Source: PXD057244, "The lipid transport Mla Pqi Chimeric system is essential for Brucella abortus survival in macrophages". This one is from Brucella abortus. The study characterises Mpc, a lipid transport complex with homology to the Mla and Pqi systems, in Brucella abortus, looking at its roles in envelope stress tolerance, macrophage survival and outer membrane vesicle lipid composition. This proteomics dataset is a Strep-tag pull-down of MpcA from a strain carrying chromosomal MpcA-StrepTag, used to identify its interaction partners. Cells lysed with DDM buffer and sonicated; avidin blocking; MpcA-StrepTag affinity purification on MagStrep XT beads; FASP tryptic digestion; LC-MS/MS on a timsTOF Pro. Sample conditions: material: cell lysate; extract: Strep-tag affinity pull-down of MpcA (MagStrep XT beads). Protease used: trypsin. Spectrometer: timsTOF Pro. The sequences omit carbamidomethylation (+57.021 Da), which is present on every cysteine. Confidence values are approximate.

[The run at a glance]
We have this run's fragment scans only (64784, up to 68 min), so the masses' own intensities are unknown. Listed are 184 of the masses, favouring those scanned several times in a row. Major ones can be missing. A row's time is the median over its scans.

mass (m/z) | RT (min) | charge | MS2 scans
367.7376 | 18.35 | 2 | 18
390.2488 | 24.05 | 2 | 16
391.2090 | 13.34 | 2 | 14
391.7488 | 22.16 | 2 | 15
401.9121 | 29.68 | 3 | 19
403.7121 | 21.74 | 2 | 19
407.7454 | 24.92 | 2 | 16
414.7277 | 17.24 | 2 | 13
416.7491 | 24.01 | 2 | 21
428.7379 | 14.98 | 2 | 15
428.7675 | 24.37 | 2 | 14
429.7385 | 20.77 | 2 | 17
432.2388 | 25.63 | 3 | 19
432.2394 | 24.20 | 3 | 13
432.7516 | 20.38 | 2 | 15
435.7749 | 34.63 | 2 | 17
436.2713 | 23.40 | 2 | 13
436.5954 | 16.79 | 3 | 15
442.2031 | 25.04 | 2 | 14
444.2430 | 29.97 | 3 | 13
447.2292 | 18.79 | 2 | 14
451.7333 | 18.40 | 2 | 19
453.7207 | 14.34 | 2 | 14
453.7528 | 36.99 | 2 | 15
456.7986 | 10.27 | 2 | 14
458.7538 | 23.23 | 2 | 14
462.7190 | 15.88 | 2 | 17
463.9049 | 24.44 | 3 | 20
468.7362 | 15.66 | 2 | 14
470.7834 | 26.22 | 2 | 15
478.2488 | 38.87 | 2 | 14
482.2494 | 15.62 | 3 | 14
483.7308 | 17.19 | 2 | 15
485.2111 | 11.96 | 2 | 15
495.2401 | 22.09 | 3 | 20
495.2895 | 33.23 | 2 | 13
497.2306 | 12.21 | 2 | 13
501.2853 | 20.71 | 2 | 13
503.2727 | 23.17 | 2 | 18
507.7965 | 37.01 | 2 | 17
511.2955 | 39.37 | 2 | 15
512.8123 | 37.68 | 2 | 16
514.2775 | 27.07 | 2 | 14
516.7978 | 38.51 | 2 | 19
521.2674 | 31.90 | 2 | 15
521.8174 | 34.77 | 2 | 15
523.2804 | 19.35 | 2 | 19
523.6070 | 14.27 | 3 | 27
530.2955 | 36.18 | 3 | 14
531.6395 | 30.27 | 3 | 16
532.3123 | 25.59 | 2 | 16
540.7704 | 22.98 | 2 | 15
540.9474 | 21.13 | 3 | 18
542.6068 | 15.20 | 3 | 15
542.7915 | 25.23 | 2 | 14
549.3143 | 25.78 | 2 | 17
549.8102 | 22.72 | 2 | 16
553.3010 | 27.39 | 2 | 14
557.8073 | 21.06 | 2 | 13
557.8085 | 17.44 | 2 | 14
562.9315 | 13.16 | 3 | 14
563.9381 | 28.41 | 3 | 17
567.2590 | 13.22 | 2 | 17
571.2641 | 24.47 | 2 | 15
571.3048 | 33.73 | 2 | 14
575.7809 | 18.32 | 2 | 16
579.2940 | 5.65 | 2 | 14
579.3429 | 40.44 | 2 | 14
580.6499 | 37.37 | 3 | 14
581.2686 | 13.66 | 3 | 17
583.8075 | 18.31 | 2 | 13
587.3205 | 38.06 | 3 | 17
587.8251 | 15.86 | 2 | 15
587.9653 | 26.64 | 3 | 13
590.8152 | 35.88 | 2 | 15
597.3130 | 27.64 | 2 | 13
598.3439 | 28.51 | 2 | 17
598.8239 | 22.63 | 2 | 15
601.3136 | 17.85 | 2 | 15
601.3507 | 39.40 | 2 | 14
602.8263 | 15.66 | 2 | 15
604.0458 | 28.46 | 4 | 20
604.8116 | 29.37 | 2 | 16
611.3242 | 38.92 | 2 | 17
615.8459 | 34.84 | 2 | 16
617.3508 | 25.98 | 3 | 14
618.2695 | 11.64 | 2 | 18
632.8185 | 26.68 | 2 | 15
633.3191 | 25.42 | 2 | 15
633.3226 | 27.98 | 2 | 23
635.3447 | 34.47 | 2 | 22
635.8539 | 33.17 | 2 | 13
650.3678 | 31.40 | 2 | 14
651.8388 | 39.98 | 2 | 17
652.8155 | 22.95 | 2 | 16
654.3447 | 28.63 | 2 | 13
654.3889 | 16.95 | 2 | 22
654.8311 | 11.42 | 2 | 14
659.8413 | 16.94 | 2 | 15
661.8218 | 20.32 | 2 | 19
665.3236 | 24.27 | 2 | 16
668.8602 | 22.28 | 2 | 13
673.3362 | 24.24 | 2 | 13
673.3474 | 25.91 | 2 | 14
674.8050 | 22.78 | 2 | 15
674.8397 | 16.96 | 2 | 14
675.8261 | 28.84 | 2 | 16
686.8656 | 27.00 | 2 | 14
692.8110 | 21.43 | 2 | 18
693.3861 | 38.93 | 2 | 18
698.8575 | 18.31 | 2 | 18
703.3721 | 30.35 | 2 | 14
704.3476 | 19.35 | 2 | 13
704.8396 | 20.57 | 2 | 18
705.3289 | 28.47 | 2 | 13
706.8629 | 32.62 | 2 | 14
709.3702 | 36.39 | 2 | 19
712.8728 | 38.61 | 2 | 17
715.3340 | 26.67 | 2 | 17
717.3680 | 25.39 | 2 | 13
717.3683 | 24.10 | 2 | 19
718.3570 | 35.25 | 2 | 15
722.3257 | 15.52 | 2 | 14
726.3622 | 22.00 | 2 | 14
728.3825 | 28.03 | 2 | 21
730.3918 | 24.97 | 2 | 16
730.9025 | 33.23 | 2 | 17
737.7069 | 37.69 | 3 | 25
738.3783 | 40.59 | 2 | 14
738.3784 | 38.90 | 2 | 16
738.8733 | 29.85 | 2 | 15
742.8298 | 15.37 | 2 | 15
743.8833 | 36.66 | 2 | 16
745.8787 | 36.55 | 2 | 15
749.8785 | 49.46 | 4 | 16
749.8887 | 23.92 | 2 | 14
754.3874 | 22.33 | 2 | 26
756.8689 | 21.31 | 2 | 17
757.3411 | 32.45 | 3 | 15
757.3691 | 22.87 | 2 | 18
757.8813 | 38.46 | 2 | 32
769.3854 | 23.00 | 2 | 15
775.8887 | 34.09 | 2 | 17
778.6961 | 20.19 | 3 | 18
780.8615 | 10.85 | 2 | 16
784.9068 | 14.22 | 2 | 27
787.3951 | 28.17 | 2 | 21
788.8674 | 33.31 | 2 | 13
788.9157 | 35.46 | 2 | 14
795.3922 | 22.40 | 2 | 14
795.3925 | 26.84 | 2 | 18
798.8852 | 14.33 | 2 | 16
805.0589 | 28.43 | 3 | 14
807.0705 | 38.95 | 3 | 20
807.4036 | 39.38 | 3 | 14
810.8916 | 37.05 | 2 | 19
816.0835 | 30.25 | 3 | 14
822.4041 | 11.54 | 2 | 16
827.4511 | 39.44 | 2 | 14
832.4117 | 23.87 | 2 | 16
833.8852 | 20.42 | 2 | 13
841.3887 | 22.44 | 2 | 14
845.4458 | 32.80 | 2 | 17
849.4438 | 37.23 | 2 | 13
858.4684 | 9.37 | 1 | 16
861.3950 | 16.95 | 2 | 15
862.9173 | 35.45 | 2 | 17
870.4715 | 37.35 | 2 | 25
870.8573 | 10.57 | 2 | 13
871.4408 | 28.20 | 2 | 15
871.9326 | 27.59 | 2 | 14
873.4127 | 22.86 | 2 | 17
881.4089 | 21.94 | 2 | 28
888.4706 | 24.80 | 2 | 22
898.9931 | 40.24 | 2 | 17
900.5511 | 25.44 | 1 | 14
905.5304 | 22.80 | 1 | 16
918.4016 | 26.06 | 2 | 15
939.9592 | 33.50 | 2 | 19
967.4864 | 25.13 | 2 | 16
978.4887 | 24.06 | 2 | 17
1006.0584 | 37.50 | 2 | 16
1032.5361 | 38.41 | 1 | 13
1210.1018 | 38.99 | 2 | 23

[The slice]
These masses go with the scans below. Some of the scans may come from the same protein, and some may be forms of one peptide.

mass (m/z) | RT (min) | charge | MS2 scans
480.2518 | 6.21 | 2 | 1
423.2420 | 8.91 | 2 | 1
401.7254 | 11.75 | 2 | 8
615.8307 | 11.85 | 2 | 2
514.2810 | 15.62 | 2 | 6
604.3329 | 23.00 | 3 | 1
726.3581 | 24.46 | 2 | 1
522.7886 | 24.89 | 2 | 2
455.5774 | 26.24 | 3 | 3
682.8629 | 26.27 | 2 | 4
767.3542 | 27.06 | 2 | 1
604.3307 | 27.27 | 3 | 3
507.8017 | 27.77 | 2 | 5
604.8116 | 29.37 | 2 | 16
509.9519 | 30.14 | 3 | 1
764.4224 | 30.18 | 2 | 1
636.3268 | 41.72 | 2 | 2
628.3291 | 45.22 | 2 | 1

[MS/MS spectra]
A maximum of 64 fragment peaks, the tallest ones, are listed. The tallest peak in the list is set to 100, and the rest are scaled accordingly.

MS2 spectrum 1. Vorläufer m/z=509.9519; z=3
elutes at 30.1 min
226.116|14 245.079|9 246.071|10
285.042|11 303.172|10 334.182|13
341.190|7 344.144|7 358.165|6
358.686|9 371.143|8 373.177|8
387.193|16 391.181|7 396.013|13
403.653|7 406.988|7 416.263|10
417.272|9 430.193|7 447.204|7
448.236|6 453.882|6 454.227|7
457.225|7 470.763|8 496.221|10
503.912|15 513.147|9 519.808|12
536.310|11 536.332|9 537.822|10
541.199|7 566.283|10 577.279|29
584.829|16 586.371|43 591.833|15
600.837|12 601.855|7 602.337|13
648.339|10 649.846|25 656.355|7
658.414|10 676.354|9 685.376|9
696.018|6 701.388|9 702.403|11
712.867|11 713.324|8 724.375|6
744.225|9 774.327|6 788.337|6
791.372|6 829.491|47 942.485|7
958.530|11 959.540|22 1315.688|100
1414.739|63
Assigned peaks: {"y2": 303.172, "y3": 416.263, "y5": 586.371, "y6": 701.388, "y7": 829.491, "y8": 958.530, "y9++": 536.310, "y10++": 600.837, "y11": 1315.688, "y12": 1414.739, "b4": 457.225, "b8": 942.485, "y8-H2O++": 470.763, "y10-H2O++": 591.833, "y11-NH3++": 649.846, "int DE": 245.079, "int VDE": 344.144, "int EKDG": 430.193}
Candidate: IVDELEKDGLIQR - near certain

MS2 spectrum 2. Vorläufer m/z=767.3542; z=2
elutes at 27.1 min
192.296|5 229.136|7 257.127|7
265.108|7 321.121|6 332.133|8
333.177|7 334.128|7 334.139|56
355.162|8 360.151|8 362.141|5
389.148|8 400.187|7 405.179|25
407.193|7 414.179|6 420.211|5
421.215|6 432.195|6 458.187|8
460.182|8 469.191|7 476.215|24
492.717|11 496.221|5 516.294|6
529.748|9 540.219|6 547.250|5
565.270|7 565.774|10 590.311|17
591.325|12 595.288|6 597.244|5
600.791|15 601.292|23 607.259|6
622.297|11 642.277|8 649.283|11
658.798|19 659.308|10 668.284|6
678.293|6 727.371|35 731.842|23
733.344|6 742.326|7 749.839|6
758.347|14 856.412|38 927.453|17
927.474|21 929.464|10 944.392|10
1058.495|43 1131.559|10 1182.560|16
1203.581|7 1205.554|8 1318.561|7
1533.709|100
Assigned peaks: {"y3": 333.177, "y4": 420.211, "y6": 590.311, "y7": 727.371, "y8": 856.412, "y9": 927.453, "y10": 1058.495, "y10++": 529.748, "y11++": 565.270, "y12++": 600.791, "y14++": 731.842, "b3": 334.139, "b4": 405.179, "b5": 476.215, "b6": 607.259, "b7": 678.293, "b9": 944.392, "y12-H2O": 1182.560, "y13-H2O++": 649.283, "p-H2O++": 758.347, "p": 1533.709, "int DAAM": 389.148, "y11++ iso1": 565.774}
Candidate: AFDAAMAEHGLSDAK - near certain

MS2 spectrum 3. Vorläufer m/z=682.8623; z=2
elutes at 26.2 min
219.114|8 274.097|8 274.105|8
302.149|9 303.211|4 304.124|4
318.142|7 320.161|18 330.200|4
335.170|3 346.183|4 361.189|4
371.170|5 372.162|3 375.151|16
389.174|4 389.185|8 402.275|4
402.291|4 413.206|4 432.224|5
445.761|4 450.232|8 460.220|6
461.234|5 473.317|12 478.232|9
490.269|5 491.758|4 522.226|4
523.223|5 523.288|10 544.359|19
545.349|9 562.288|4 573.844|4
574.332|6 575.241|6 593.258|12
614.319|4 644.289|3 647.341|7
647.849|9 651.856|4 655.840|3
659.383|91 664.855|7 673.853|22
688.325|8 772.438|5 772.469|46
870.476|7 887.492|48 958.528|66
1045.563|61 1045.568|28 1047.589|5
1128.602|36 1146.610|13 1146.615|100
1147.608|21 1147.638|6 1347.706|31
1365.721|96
Assigned peaks: {"y2": 303.211, "y3": 402.275, "y4": 473.317, "y5": 544.359, "y6": 659.383, "y6++": 330.200, "y7": 772.469, "y8": 887.492, "y9": 958.528, "y10": 1045.563, "y10++": 523.288, "y11": 1146.610, "y12++": 647.341, "b2": 219.114, "b3": 320.161, "b5": 478.232, "b6": 593.258, "y8-NH3": 870.476, "y11-H2O": 1128.602, "b3-H2O": 302.149, "b4-H2O": 389.185, "b5-H2O": 460.220, "b6-H2O": 575.241, "b7-H2O": 688.325, "a5": 450.232, "p-H2O++": 673.853, "int SAD": 274.105, "int TSAD": 375.151, "y12++ iso1": 647.849}
Candidate: AFTSADIDAAVKR - near certain

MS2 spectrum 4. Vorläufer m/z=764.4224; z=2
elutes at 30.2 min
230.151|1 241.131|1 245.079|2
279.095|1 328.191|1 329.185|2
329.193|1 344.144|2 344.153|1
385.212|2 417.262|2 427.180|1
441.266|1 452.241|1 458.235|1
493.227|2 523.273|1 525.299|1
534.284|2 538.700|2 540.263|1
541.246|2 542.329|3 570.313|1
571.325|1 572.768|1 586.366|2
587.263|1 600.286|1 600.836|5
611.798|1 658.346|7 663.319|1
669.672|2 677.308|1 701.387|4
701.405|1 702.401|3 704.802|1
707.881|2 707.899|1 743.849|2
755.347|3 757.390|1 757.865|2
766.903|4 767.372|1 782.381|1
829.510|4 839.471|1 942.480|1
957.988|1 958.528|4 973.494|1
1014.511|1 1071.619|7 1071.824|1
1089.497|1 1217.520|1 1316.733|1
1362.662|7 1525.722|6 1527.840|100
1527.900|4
The same neutral mass as scan 1, at another charge and at about the same time. Recurring here: that scan's b8, y5, y6, y8 and y10++.
Assigned peaks: {"y5": 586.366, "y6": 701.387, "y8": 958.528, "y9": 1071.619, "y10++": 600.836, "y11++": 658.346, "y12++": 707.881, "b3": 328.191, "b5": 570.313, "b8": 942.480, "p": 1527.840}
Candidate: IVDELEKDGLIQR - very likely

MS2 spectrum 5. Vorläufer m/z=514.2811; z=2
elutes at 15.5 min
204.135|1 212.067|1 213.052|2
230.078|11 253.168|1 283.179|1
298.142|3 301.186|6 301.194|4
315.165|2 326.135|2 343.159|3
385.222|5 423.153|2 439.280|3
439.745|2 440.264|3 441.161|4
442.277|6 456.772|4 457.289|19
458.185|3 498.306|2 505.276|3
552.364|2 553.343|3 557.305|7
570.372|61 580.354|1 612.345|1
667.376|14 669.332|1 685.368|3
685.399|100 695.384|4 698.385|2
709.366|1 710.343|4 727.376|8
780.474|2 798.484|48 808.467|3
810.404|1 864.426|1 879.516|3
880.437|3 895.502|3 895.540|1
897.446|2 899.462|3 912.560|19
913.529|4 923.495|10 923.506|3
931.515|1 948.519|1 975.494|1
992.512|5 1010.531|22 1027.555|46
Assigned peaks: {"y2": 204.135, "y3": 301.186, "y4": 457.289, "y5": 570.372, "y6": 685.399, "y7": 798.484, "y8++": 456.772, "b2": 230.078, "b3": 343.159, "b4": 458.185, "b6": 727.376, "y3-H2O": 283.179, "y4-H2O": 439.280, "y4-NH3": 440.264, "y5-NH3": 553.343, "y7-H2O": 780.474, "y8-NH3": 895.502, "b2-H2O": 212.067, "b2-NH3": 213.052, "b3-NH3": 326.135, "b4-NH3": 441.161, "b6-H2O": 709.366, "b6-NH3": 710.343, "b8-NH3": 864.426, "a3": 315.165, "p-H2O++": 505.276, "p": 1027.555, "int DIR": 385.222, "int IDIR": 498.306}
Candidate: DNIDIRPGK - near certain

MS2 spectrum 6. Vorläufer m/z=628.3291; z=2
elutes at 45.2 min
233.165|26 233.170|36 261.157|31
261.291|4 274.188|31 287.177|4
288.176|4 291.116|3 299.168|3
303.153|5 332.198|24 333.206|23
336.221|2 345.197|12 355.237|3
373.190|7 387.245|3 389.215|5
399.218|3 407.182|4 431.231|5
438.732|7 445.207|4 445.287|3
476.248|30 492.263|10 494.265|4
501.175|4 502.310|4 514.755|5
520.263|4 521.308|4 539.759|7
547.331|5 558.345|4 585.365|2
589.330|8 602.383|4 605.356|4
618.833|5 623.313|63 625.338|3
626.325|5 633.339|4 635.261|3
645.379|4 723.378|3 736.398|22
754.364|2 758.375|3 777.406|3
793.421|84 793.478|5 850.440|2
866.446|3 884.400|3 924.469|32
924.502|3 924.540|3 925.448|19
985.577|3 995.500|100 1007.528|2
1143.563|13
Assigned peaks: {"y2": 274.188, "y3": 389.215, "y4": 476.248, "y5": 623.313, "y6": 736.398, "y7": 793.421, "y8": 924.469, "y9": 995.500, "b2": 261.157, "b3": 332.198, "b5": 520.263, "b6": 633.339, "y5-H2O++": 303.153, "a2": 233.165, "a5": 492.263, "int AMGL": 373.190}
Candidate: LFAMGLFSDVR - near certain

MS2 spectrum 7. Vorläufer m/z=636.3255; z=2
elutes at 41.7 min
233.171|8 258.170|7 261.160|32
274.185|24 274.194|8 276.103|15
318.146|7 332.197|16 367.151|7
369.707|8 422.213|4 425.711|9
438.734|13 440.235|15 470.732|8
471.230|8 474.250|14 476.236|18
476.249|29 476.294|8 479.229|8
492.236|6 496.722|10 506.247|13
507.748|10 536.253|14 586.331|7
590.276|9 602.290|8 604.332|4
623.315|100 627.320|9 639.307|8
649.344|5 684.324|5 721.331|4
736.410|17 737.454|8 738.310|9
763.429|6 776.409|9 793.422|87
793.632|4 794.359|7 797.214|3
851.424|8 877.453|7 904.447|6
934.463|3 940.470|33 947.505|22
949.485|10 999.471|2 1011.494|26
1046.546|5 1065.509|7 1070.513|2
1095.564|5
Compared with scan 6, the neutral mass is about 15.99 Da heavier. Recurring here: scan 6's b2, b3, y2, y4, y5, y6 and y7. Shifted by that mass: that scan's b5 to 536.253, b6 to 649.344, y8 to 940.470, y9 to 1011.494.
Assigned peaks: {"y2": 274.185, "y4": 476.249, "y5": 623.315, "y6": 736.410, "y7": 793.422, "y8": 940.470, "y8++": 470.732, "y9": 1011.494, "y9++": 506.247, "b2": 261.160, "b3": 332.197, "b4": 479.229, "b5": 536.253, "b6": 649.344, "y7-NH3": 776.409, "y8-CH4SO++": 438.734, "y9-CH4SO++": 474.250, "b9-CH4SO": 934.463, "p-CH4SO++": 604.332, "p-H2O++": 627.320, "int AM[Oxidation]G": 276.103, "y8++ iso1": 471.230}
Candidate: LFAM[Oxidation]GLFSDVR - near certain

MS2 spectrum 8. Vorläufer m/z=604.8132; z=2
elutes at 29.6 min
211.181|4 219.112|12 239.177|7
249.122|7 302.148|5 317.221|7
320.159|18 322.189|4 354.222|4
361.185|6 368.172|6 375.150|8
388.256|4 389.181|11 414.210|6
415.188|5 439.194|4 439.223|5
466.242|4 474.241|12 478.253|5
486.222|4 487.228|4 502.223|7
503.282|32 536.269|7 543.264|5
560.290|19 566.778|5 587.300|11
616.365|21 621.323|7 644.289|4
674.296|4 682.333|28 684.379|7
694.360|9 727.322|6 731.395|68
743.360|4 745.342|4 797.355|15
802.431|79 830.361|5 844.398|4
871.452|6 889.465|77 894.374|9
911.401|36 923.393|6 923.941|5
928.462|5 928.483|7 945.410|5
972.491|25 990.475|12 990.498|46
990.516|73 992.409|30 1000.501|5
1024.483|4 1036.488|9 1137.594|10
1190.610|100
Relative to scan 3, this peptide measures about 156.10 Da lighter. Shared peaks include that scan's b2 and b3. Shifted by that mass: that scan's y4 to 317.221 (y3 here), y5 to 388.256 (y4 here), y6 to 503.282 (y5 here), y7 to 616.365 (y6 here), y8 to 731.395 (y7 here).
Assigned peaks: {"y3": 317.221, "y4": 388.256, "y5": 503.282, "y6": 616.365, "y7": 731.395, "y8": 802.431, "y9": 889.465, "y10": 990.516, "y11": 1137.594, "b2": 219.112, "b3": 320.159, "y9-H2O": 871.452, "y10-H2O": 972.491, "y11-H2O++": 560.290, "b3-H2O": 302.148, "b4-H2O": 389.181, "int FT": 249.122, "int TSAD": 375.150}
Candidate: AFTSADIDAAVK - near certain

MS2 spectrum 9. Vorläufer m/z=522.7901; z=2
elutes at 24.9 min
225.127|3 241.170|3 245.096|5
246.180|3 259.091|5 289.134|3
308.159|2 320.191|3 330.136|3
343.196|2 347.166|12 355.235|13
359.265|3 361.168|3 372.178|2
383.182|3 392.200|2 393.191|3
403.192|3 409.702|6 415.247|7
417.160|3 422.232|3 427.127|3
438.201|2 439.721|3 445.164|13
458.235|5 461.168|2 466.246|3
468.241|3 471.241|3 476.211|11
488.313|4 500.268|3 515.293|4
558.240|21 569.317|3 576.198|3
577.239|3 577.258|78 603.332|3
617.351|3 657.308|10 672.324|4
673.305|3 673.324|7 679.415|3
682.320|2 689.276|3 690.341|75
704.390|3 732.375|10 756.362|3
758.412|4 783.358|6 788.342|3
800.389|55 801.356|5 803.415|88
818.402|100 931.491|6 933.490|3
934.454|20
Assigned peaks: {"y3": 347.166, "y4": 476.211, "y5": 577.258, "y5++": 289.134, "y6": 690.341, "y7": 818.402, "y7++": 409.702, "y8": 931.491, "y8++": 466.246, "b3": 355.235, "y3-NH3": 330.136, "y6-H2O": 672.324, "y6-NH3": 673.324, "y7-H2O": 800.389, "int QLT": 343.196}
Candidate: LIQLTEDGR - near certain

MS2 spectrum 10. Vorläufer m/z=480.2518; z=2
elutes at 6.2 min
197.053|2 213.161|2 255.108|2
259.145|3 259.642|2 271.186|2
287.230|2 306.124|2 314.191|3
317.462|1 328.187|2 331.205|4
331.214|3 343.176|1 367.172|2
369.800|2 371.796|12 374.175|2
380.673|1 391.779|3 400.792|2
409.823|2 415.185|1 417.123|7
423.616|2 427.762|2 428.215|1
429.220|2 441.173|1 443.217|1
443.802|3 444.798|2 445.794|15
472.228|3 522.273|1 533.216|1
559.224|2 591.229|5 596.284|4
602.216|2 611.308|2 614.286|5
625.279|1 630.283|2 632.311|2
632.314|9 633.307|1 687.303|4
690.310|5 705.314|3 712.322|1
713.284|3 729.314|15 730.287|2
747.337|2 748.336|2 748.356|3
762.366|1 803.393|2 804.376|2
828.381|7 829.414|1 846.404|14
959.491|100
Assigned peaks: {"y2": 331.214, "y4++": 259.145, "y5": 632.311, "y6": 747.337, "y6++": 374.175, "y7": 846.404, "b2": 213.161, "b3": 328.187, "b4": 443.217, "y2-NH3": 314.191, "y3-NH3": 429.220, "y6-H2O": 729.314, "y7-H2O": 828.381, "p": 959.491}
Candidate: IVDDADRR - near certain

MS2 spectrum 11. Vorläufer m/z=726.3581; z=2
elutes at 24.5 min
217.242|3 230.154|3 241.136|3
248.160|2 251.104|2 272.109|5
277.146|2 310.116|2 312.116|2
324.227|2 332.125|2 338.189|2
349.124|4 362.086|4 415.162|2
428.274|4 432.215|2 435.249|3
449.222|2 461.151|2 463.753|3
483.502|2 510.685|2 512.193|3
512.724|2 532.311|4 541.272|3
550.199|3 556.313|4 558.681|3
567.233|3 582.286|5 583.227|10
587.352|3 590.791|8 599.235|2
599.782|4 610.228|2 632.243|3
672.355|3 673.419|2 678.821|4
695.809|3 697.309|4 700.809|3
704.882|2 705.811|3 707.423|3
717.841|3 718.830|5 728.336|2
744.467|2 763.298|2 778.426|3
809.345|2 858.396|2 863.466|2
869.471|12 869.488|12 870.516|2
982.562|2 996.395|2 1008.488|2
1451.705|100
Assigned peaks: {"y5": 587.352, "y8": 869.488, "y8++": 435.249, "y9": 982.562, "b3": 310.116, "b5": 583.227, "p-NH3++": 717.841, "p": 1451.705}
Candidate: HGDCIPQGVLAER - very likely

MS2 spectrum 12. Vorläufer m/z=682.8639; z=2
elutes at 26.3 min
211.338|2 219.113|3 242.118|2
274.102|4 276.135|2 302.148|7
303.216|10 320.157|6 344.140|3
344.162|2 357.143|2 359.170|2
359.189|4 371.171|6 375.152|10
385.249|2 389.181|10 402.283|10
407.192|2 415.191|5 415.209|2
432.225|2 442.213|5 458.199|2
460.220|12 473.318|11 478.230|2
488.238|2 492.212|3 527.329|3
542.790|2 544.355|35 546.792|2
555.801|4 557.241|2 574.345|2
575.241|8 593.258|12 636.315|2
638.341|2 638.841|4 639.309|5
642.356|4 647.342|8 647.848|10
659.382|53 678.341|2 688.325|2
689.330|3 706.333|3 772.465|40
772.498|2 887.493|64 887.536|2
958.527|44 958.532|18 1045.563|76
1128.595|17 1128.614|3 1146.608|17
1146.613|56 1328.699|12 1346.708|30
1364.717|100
Same precursor as scan 3 and at about the same time. The peaks in common include that scan's y5, y6, y7, y8, y9, y10, y11 and y12++.
Assigned peaks: {"y2": 303.216, "y3": 402.283, "y4": 473.318, "y5": 544.355, "y6": 659.382, "y7": 772.465, "y8": 887.493, "y9": 958.532, "y10": 1045.563, "y11": 1146.613, "y12++": 647.342, "b2": 219.113, "b3": 320.157, "b4": 407.192, "b5": 478.230, "b6": 593.258, "b7": 706.333, "y3-NH3": 385.249, "y5-NH3": 527.329, "y6-NH3": 642.356, "y11-H2O": 1128.595, "y12-H2O++": 638.341, "b3-H2O": 302.148, "b4-H2O": 389.181, "b5-H2O": 460.220, "b6-H2O": 575.241, "b7-H2O": 688.325, "a7": 678.341, "p": 1364.717, "int SAD": 274.102, "int TSAD": 375.152, "y12++ iso1": 647.848}
Candidate: AFTSADIDAAVKR - near certain

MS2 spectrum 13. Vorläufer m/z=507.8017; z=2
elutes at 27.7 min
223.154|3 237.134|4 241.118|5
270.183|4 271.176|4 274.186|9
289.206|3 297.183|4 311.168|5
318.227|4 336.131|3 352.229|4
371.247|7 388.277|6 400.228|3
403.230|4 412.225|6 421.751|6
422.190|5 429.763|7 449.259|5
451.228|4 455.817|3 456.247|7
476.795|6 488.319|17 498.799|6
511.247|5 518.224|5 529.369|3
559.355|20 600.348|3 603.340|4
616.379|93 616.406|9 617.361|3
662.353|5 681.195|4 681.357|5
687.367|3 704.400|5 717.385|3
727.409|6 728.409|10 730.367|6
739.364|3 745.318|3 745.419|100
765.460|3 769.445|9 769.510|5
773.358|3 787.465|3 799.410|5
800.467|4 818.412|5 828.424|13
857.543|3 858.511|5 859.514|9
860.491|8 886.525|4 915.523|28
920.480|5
Assigned peaks: {"y2": 274.186, "y4": 488.319, "y5": 559.355, "y6": 616.379, "y7": 745.419, "y8": 858.511, "y8++": 429.763, "y9": 915.523, "b3": 270.183, "b5": 456.247, "y5-H2O++": 271.176, "y7-H2O": 727.409, "y9-H2O++": 449.259, "p-H2O++": 498.799}
Candidate: VGIEGATIVR - near certain

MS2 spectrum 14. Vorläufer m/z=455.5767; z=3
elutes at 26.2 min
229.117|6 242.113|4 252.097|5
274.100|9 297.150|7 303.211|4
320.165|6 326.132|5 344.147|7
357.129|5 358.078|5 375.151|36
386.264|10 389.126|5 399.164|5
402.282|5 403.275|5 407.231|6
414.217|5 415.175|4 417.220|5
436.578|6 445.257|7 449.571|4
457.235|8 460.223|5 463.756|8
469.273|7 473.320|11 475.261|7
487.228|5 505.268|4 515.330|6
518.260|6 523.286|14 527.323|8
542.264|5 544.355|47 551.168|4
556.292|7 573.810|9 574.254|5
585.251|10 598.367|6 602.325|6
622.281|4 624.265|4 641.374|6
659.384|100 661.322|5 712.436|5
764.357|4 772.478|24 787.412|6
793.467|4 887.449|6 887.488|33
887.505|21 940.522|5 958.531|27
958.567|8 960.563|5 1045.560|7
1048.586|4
Same neutral mass as scan 3, in a different charge state and at about the same time. Recurring here: scan 3's y4, y5, y6, y7, y8, y9, y10 and y10++.
Assigned peaks: {"y2": 303.211, "y3": 402.282, "y4": 473.320, "y5": 544.355, "y6": 659.384, "y7": 772.478, "y8": 887.488, "y9": 958.531, "y10": 1045.560, "y10++": 523.286, "y11++": 573.810, "b3": 320.165, "y5-NH3": 527.323, "y6-H2O": 641.374, "y9-H2O": 940.522, "b5-H2O": 460.223, "p-H2O+++": 449.571, "int DI": 229.117, "int DID": 344.147, "int TSAD": 375.151}
Candidate: AFTSADIDAAVKR - near certain

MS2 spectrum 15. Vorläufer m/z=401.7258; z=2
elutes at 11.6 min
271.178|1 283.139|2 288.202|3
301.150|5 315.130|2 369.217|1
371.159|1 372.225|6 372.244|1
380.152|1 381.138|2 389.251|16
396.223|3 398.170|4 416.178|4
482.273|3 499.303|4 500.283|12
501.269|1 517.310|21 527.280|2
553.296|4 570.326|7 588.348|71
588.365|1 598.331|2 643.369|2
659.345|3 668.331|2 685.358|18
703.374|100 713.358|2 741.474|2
Assigned peaks: {"y2": 288.202, "y3": 389.251, "y4": 517.310, "y5": 588.348, "y6": 703.374, "y2-NH3": 271.178, "y3-NH3": 372.225, "y4-H2O": 499.303, "y4-NH3": 500.283, "y6-H2O": 685.358, "int AQT-H2O": 283.139, "int AQT": 301.150, "int DAQ": 315.130, "int DAQT": 416.178}
Candidate: VDAQTIR - near certain

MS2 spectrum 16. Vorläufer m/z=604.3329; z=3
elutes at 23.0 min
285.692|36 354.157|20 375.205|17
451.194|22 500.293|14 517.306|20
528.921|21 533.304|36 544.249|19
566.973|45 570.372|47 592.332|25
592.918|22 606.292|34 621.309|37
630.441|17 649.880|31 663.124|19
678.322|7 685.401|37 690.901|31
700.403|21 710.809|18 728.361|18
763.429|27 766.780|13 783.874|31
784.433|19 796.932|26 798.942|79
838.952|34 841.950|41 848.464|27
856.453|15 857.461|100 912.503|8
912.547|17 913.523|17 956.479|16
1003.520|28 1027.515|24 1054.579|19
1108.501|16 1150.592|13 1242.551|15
Assigned peaks: {"y5": 570.372, "y5++": 285.692, "y6": 685.401, "y10++": 592.332, "y13++": 763.429, "y14++": 798.942, "y15++": 856.453, "b7": 784.433, "b11++": 621.309}
Candidate: VDAQTIRDNIDIRPGK - very likely

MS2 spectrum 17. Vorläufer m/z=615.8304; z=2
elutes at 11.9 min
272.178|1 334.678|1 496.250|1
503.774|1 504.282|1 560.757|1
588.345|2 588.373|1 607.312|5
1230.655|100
Assigned peaks: {"y5": 588.345, "p-NH3++": 607.312, "p": 1230.655}
Candidate: GNTRVDAQTIR - toss-up

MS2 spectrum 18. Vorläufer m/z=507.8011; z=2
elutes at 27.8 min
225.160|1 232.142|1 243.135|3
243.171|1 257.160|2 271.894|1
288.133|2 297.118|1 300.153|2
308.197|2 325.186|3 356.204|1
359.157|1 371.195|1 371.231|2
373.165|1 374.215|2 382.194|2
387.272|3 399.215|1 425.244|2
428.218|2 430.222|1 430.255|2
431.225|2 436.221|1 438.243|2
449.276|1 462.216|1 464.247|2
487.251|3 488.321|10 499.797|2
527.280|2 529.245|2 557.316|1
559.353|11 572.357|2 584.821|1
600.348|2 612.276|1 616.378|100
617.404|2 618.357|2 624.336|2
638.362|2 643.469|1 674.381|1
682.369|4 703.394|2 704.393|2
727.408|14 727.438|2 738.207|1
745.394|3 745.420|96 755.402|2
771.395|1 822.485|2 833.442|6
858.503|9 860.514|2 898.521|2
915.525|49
Same precursor as scan 13 and at about the same time. The peaks in common include that scan's y4, y5, y6, y7, y8 and y9.
Assigned peaks: {"y3": 387.272, "y4": 488.321, "y5": 559.353, "y6": 616.378, "y7": 745.420, "y8": 858.503, "y9": 915.525, "b6": 527.280, "y2-NH3": 257.160, "y7-H2O": 727.408, "int IE": 243.135, "int GIE": 300.153, "int EGAT": 359.157, "int IEGA": 371.195}
Candidate: VGIEGATIVR - near certain

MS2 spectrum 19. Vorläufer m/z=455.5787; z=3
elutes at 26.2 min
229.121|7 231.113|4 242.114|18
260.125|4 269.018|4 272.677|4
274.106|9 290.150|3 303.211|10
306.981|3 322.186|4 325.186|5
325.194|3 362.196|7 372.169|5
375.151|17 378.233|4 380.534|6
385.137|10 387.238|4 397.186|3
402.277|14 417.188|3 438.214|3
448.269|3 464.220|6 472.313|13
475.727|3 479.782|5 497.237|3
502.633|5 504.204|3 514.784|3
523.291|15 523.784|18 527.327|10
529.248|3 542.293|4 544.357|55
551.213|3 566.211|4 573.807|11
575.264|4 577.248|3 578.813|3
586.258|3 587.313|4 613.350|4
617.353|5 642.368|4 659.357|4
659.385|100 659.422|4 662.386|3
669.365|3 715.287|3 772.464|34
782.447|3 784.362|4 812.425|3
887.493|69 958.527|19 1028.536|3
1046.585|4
Same neutral mass as scan 12, in a different charge state and at about the same time. The peaks in common include scan 12's y2, y3, y5, y6, y7, y8 and y9.
Assigned peaks: {"y2": 303.211, "y3": 402.277, "y5": 544.357, "y5++": 272.677, "y6": 659.385, "y7": 772.464, "y8": 887.493, "y9": 958.527, "y10++": 523.291, "y11++": 573.807, "y5-NH3": 527.327, "y6-NH3": 642.368, "y10-NH3": 1028.536, "int TSA-H2O": 242.114, "int TSA": 260.125, "int TSAD": 375.151}
Candidate: AFTSADIDAAVKR - near certain

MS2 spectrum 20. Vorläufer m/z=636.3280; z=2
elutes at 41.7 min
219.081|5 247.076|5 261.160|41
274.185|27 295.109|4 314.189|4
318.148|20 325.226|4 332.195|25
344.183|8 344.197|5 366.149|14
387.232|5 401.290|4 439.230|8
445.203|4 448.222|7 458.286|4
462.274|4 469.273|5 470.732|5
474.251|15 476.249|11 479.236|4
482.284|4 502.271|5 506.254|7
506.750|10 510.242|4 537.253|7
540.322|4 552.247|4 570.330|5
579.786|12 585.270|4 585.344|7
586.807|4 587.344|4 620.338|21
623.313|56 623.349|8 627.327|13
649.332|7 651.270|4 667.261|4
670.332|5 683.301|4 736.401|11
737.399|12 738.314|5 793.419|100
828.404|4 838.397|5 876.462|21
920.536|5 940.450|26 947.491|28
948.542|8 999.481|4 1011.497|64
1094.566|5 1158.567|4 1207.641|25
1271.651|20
The same precursor as scan 7 and at about the same time. Shared peaks include that scan's y4, y5, y6, y7, y8, y8++, y9 and y9++.
Assigned peaks: {"y2": 274.185, "y4": 476.249, "y5": 623.313, "y6": 736.401, "y7": 793.419, "y8": 940.450, "y8++": 470.732, "y9": 1011.497, "y9++": 506.254, "y10": 1158.567, "y10++": 579.786, "b2": 261.160, "b3": 332.195, "b4": 479.236, "b6": 649.332, "y8-CH4SO": 876.462, "y9-CH4SO": 947.491, "y9-CH4SO++": 474.251, "y10-CH4SO": 1094.566, "b3-H2O": 314.189, "b6-CH4SO": 585.344, "p-H2O++": 627.327, "p": 1271.651, "int AM[Oxidation]": 219.081, "int M[Oxidation]GL": 318.148, "int FAM[Oxidation]": 366.149}
Candidate: LFAM[Oxidation]GLFSDVR - near certain

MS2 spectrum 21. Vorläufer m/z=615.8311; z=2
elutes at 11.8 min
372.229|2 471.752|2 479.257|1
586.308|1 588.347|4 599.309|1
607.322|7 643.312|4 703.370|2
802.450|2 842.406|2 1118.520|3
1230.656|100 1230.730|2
Assigned peaks: {"y5": 588.347, "y6": 703.370, "b6": 643.312, "b8": 842.406, "p-NH3++": 607.322, "p": 1230.656}
Candidate: GNTRVDAQTIR - very likely

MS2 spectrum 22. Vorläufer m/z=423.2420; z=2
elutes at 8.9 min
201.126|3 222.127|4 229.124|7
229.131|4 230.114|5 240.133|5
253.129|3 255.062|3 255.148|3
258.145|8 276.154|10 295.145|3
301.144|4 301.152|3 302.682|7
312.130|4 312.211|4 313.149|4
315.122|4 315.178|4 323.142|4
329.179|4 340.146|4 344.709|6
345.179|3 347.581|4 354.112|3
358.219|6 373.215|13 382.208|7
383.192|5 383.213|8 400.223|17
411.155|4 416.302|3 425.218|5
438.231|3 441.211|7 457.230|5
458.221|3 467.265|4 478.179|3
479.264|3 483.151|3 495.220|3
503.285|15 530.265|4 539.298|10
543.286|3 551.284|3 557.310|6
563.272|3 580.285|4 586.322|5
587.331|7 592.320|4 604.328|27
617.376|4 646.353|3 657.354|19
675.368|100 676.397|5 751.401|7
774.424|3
Assigned peaks: {"y2": 276.154, "y4": 503.285, "y5": 604.328, "y6": 675.368, "y7": 774.424, "y2-H2O": 258.145, "y5-H2O": 586.322, "y6-H2O": 657.354, "y6-H2O++": 329.179, "int TQ": 230.114, "int ATQ": 301.152, "int TQVE": 458.221}
Candidate: AVATQVEK - near certain

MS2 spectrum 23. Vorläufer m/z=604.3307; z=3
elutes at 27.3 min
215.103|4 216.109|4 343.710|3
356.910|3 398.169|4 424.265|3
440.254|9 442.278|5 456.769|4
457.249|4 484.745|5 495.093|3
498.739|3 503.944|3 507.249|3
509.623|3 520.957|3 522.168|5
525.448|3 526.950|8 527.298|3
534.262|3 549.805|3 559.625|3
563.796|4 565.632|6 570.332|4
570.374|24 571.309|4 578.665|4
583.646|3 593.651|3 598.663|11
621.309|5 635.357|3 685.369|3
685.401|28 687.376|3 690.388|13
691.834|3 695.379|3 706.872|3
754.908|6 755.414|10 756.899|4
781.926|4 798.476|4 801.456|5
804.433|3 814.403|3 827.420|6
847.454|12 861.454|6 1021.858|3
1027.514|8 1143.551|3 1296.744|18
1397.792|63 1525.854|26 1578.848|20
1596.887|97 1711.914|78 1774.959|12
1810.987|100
Same precursor as scan 16, but 4 min later. The peaks in common include that scan's b11++, y5 and y6.
Assigned peaks: {"y5": 570.374, "y6": 685.401, "y7": 798.476, "y8++": 456.769, "y11": 1296.744, "y12": 1397.792, "y13": 1525.854, "y14": 1596.887, "y15": 1711.914, "y15+++": 571.309, "b2": 215.103, "b9++": 507.249, "b10++": 563.796, "b11++": 621.309, "b14++": 804.433, "y12-H2O++": 690.388, "y13-NH3++": 754.908, "y15-H2O++": 847.454, "b9-NH3++": 498.739, "p-NH3+++": 598.663, "p": 1810.987, "int IRPG": 424.265}
Candidate: VDAQTIRDNIDIRPGK - near certain

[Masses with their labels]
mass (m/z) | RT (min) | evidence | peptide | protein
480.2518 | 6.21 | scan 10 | IVDDADRR | Transcriptional regulator, MarR family (Q578P1)
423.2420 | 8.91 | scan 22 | AVATQVEK | Transcriptional regulator, MarR family (Q578P1)
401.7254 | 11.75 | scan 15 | VDAQTIR | bamA
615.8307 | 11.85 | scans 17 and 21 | GNTRVDAQTIR | bamA
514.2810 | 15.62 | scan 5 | DNIDIRPGK | bamA
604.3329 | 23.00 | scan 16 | VDAQTIRDNIDIRPGK | bamA
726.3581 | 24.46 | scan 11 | HGDCIPQGVLAER | Transcriptional regulator, MarR family (Q578P1)
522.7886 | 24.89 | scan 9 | LIQLTEDGR | Transcriptional regulator, MarR family (Q578P1)
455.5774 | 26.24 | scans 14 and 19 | AFTSADIDAAVKR | bamA
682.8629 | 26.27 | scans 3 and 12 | AFTSADIDAAVKR | bamA
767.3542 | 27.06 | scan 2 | AFDAAMAEHGLSDAK | Transcriptional regulator, MarR family (Q578P1)
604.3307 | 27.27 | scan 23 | VDAQTIRDNIDIRPGK | bamA
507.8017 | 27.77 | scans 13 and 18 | VGIEGATIVR | Transcriptional regulator, MarR family (Q578P1)
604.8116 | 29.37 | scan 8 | AFTSADIDAAVK | bamA
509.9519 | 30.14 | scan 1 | IVDELEKDGLIQR | Transcriptional regulator, MarR family (Q578P1)
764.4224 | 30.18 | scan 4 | IVDELEKDGLIQR | Transcriptional regulator, MarR family (Q578P1)
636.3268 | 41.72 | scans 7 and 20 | LFAM[Oxidation]GLFSDVR | bamA
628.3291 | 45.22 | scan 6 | LFAMGLFSDVR | bamA

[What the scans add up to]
- Scans 1, 2, 4, 9, 10, 11, 13, 18 and 22: 7 peptides of Transcriptional regulator, MarR family (BruAb2_0471, Q578P1). These scans cover residues 22-36, 46-89 and 92-108 of its 140 residues.
- Scans 3, 5, 6, 7, 8, 12, 14, 15, 16, 19, 20, 21 and 23: 7 peptides of Outer membrane protein assembly factor BamA (bamA, Q57CY5). These scans cover residues 48-91 of its 781 residues. Scan 17 may belong here too.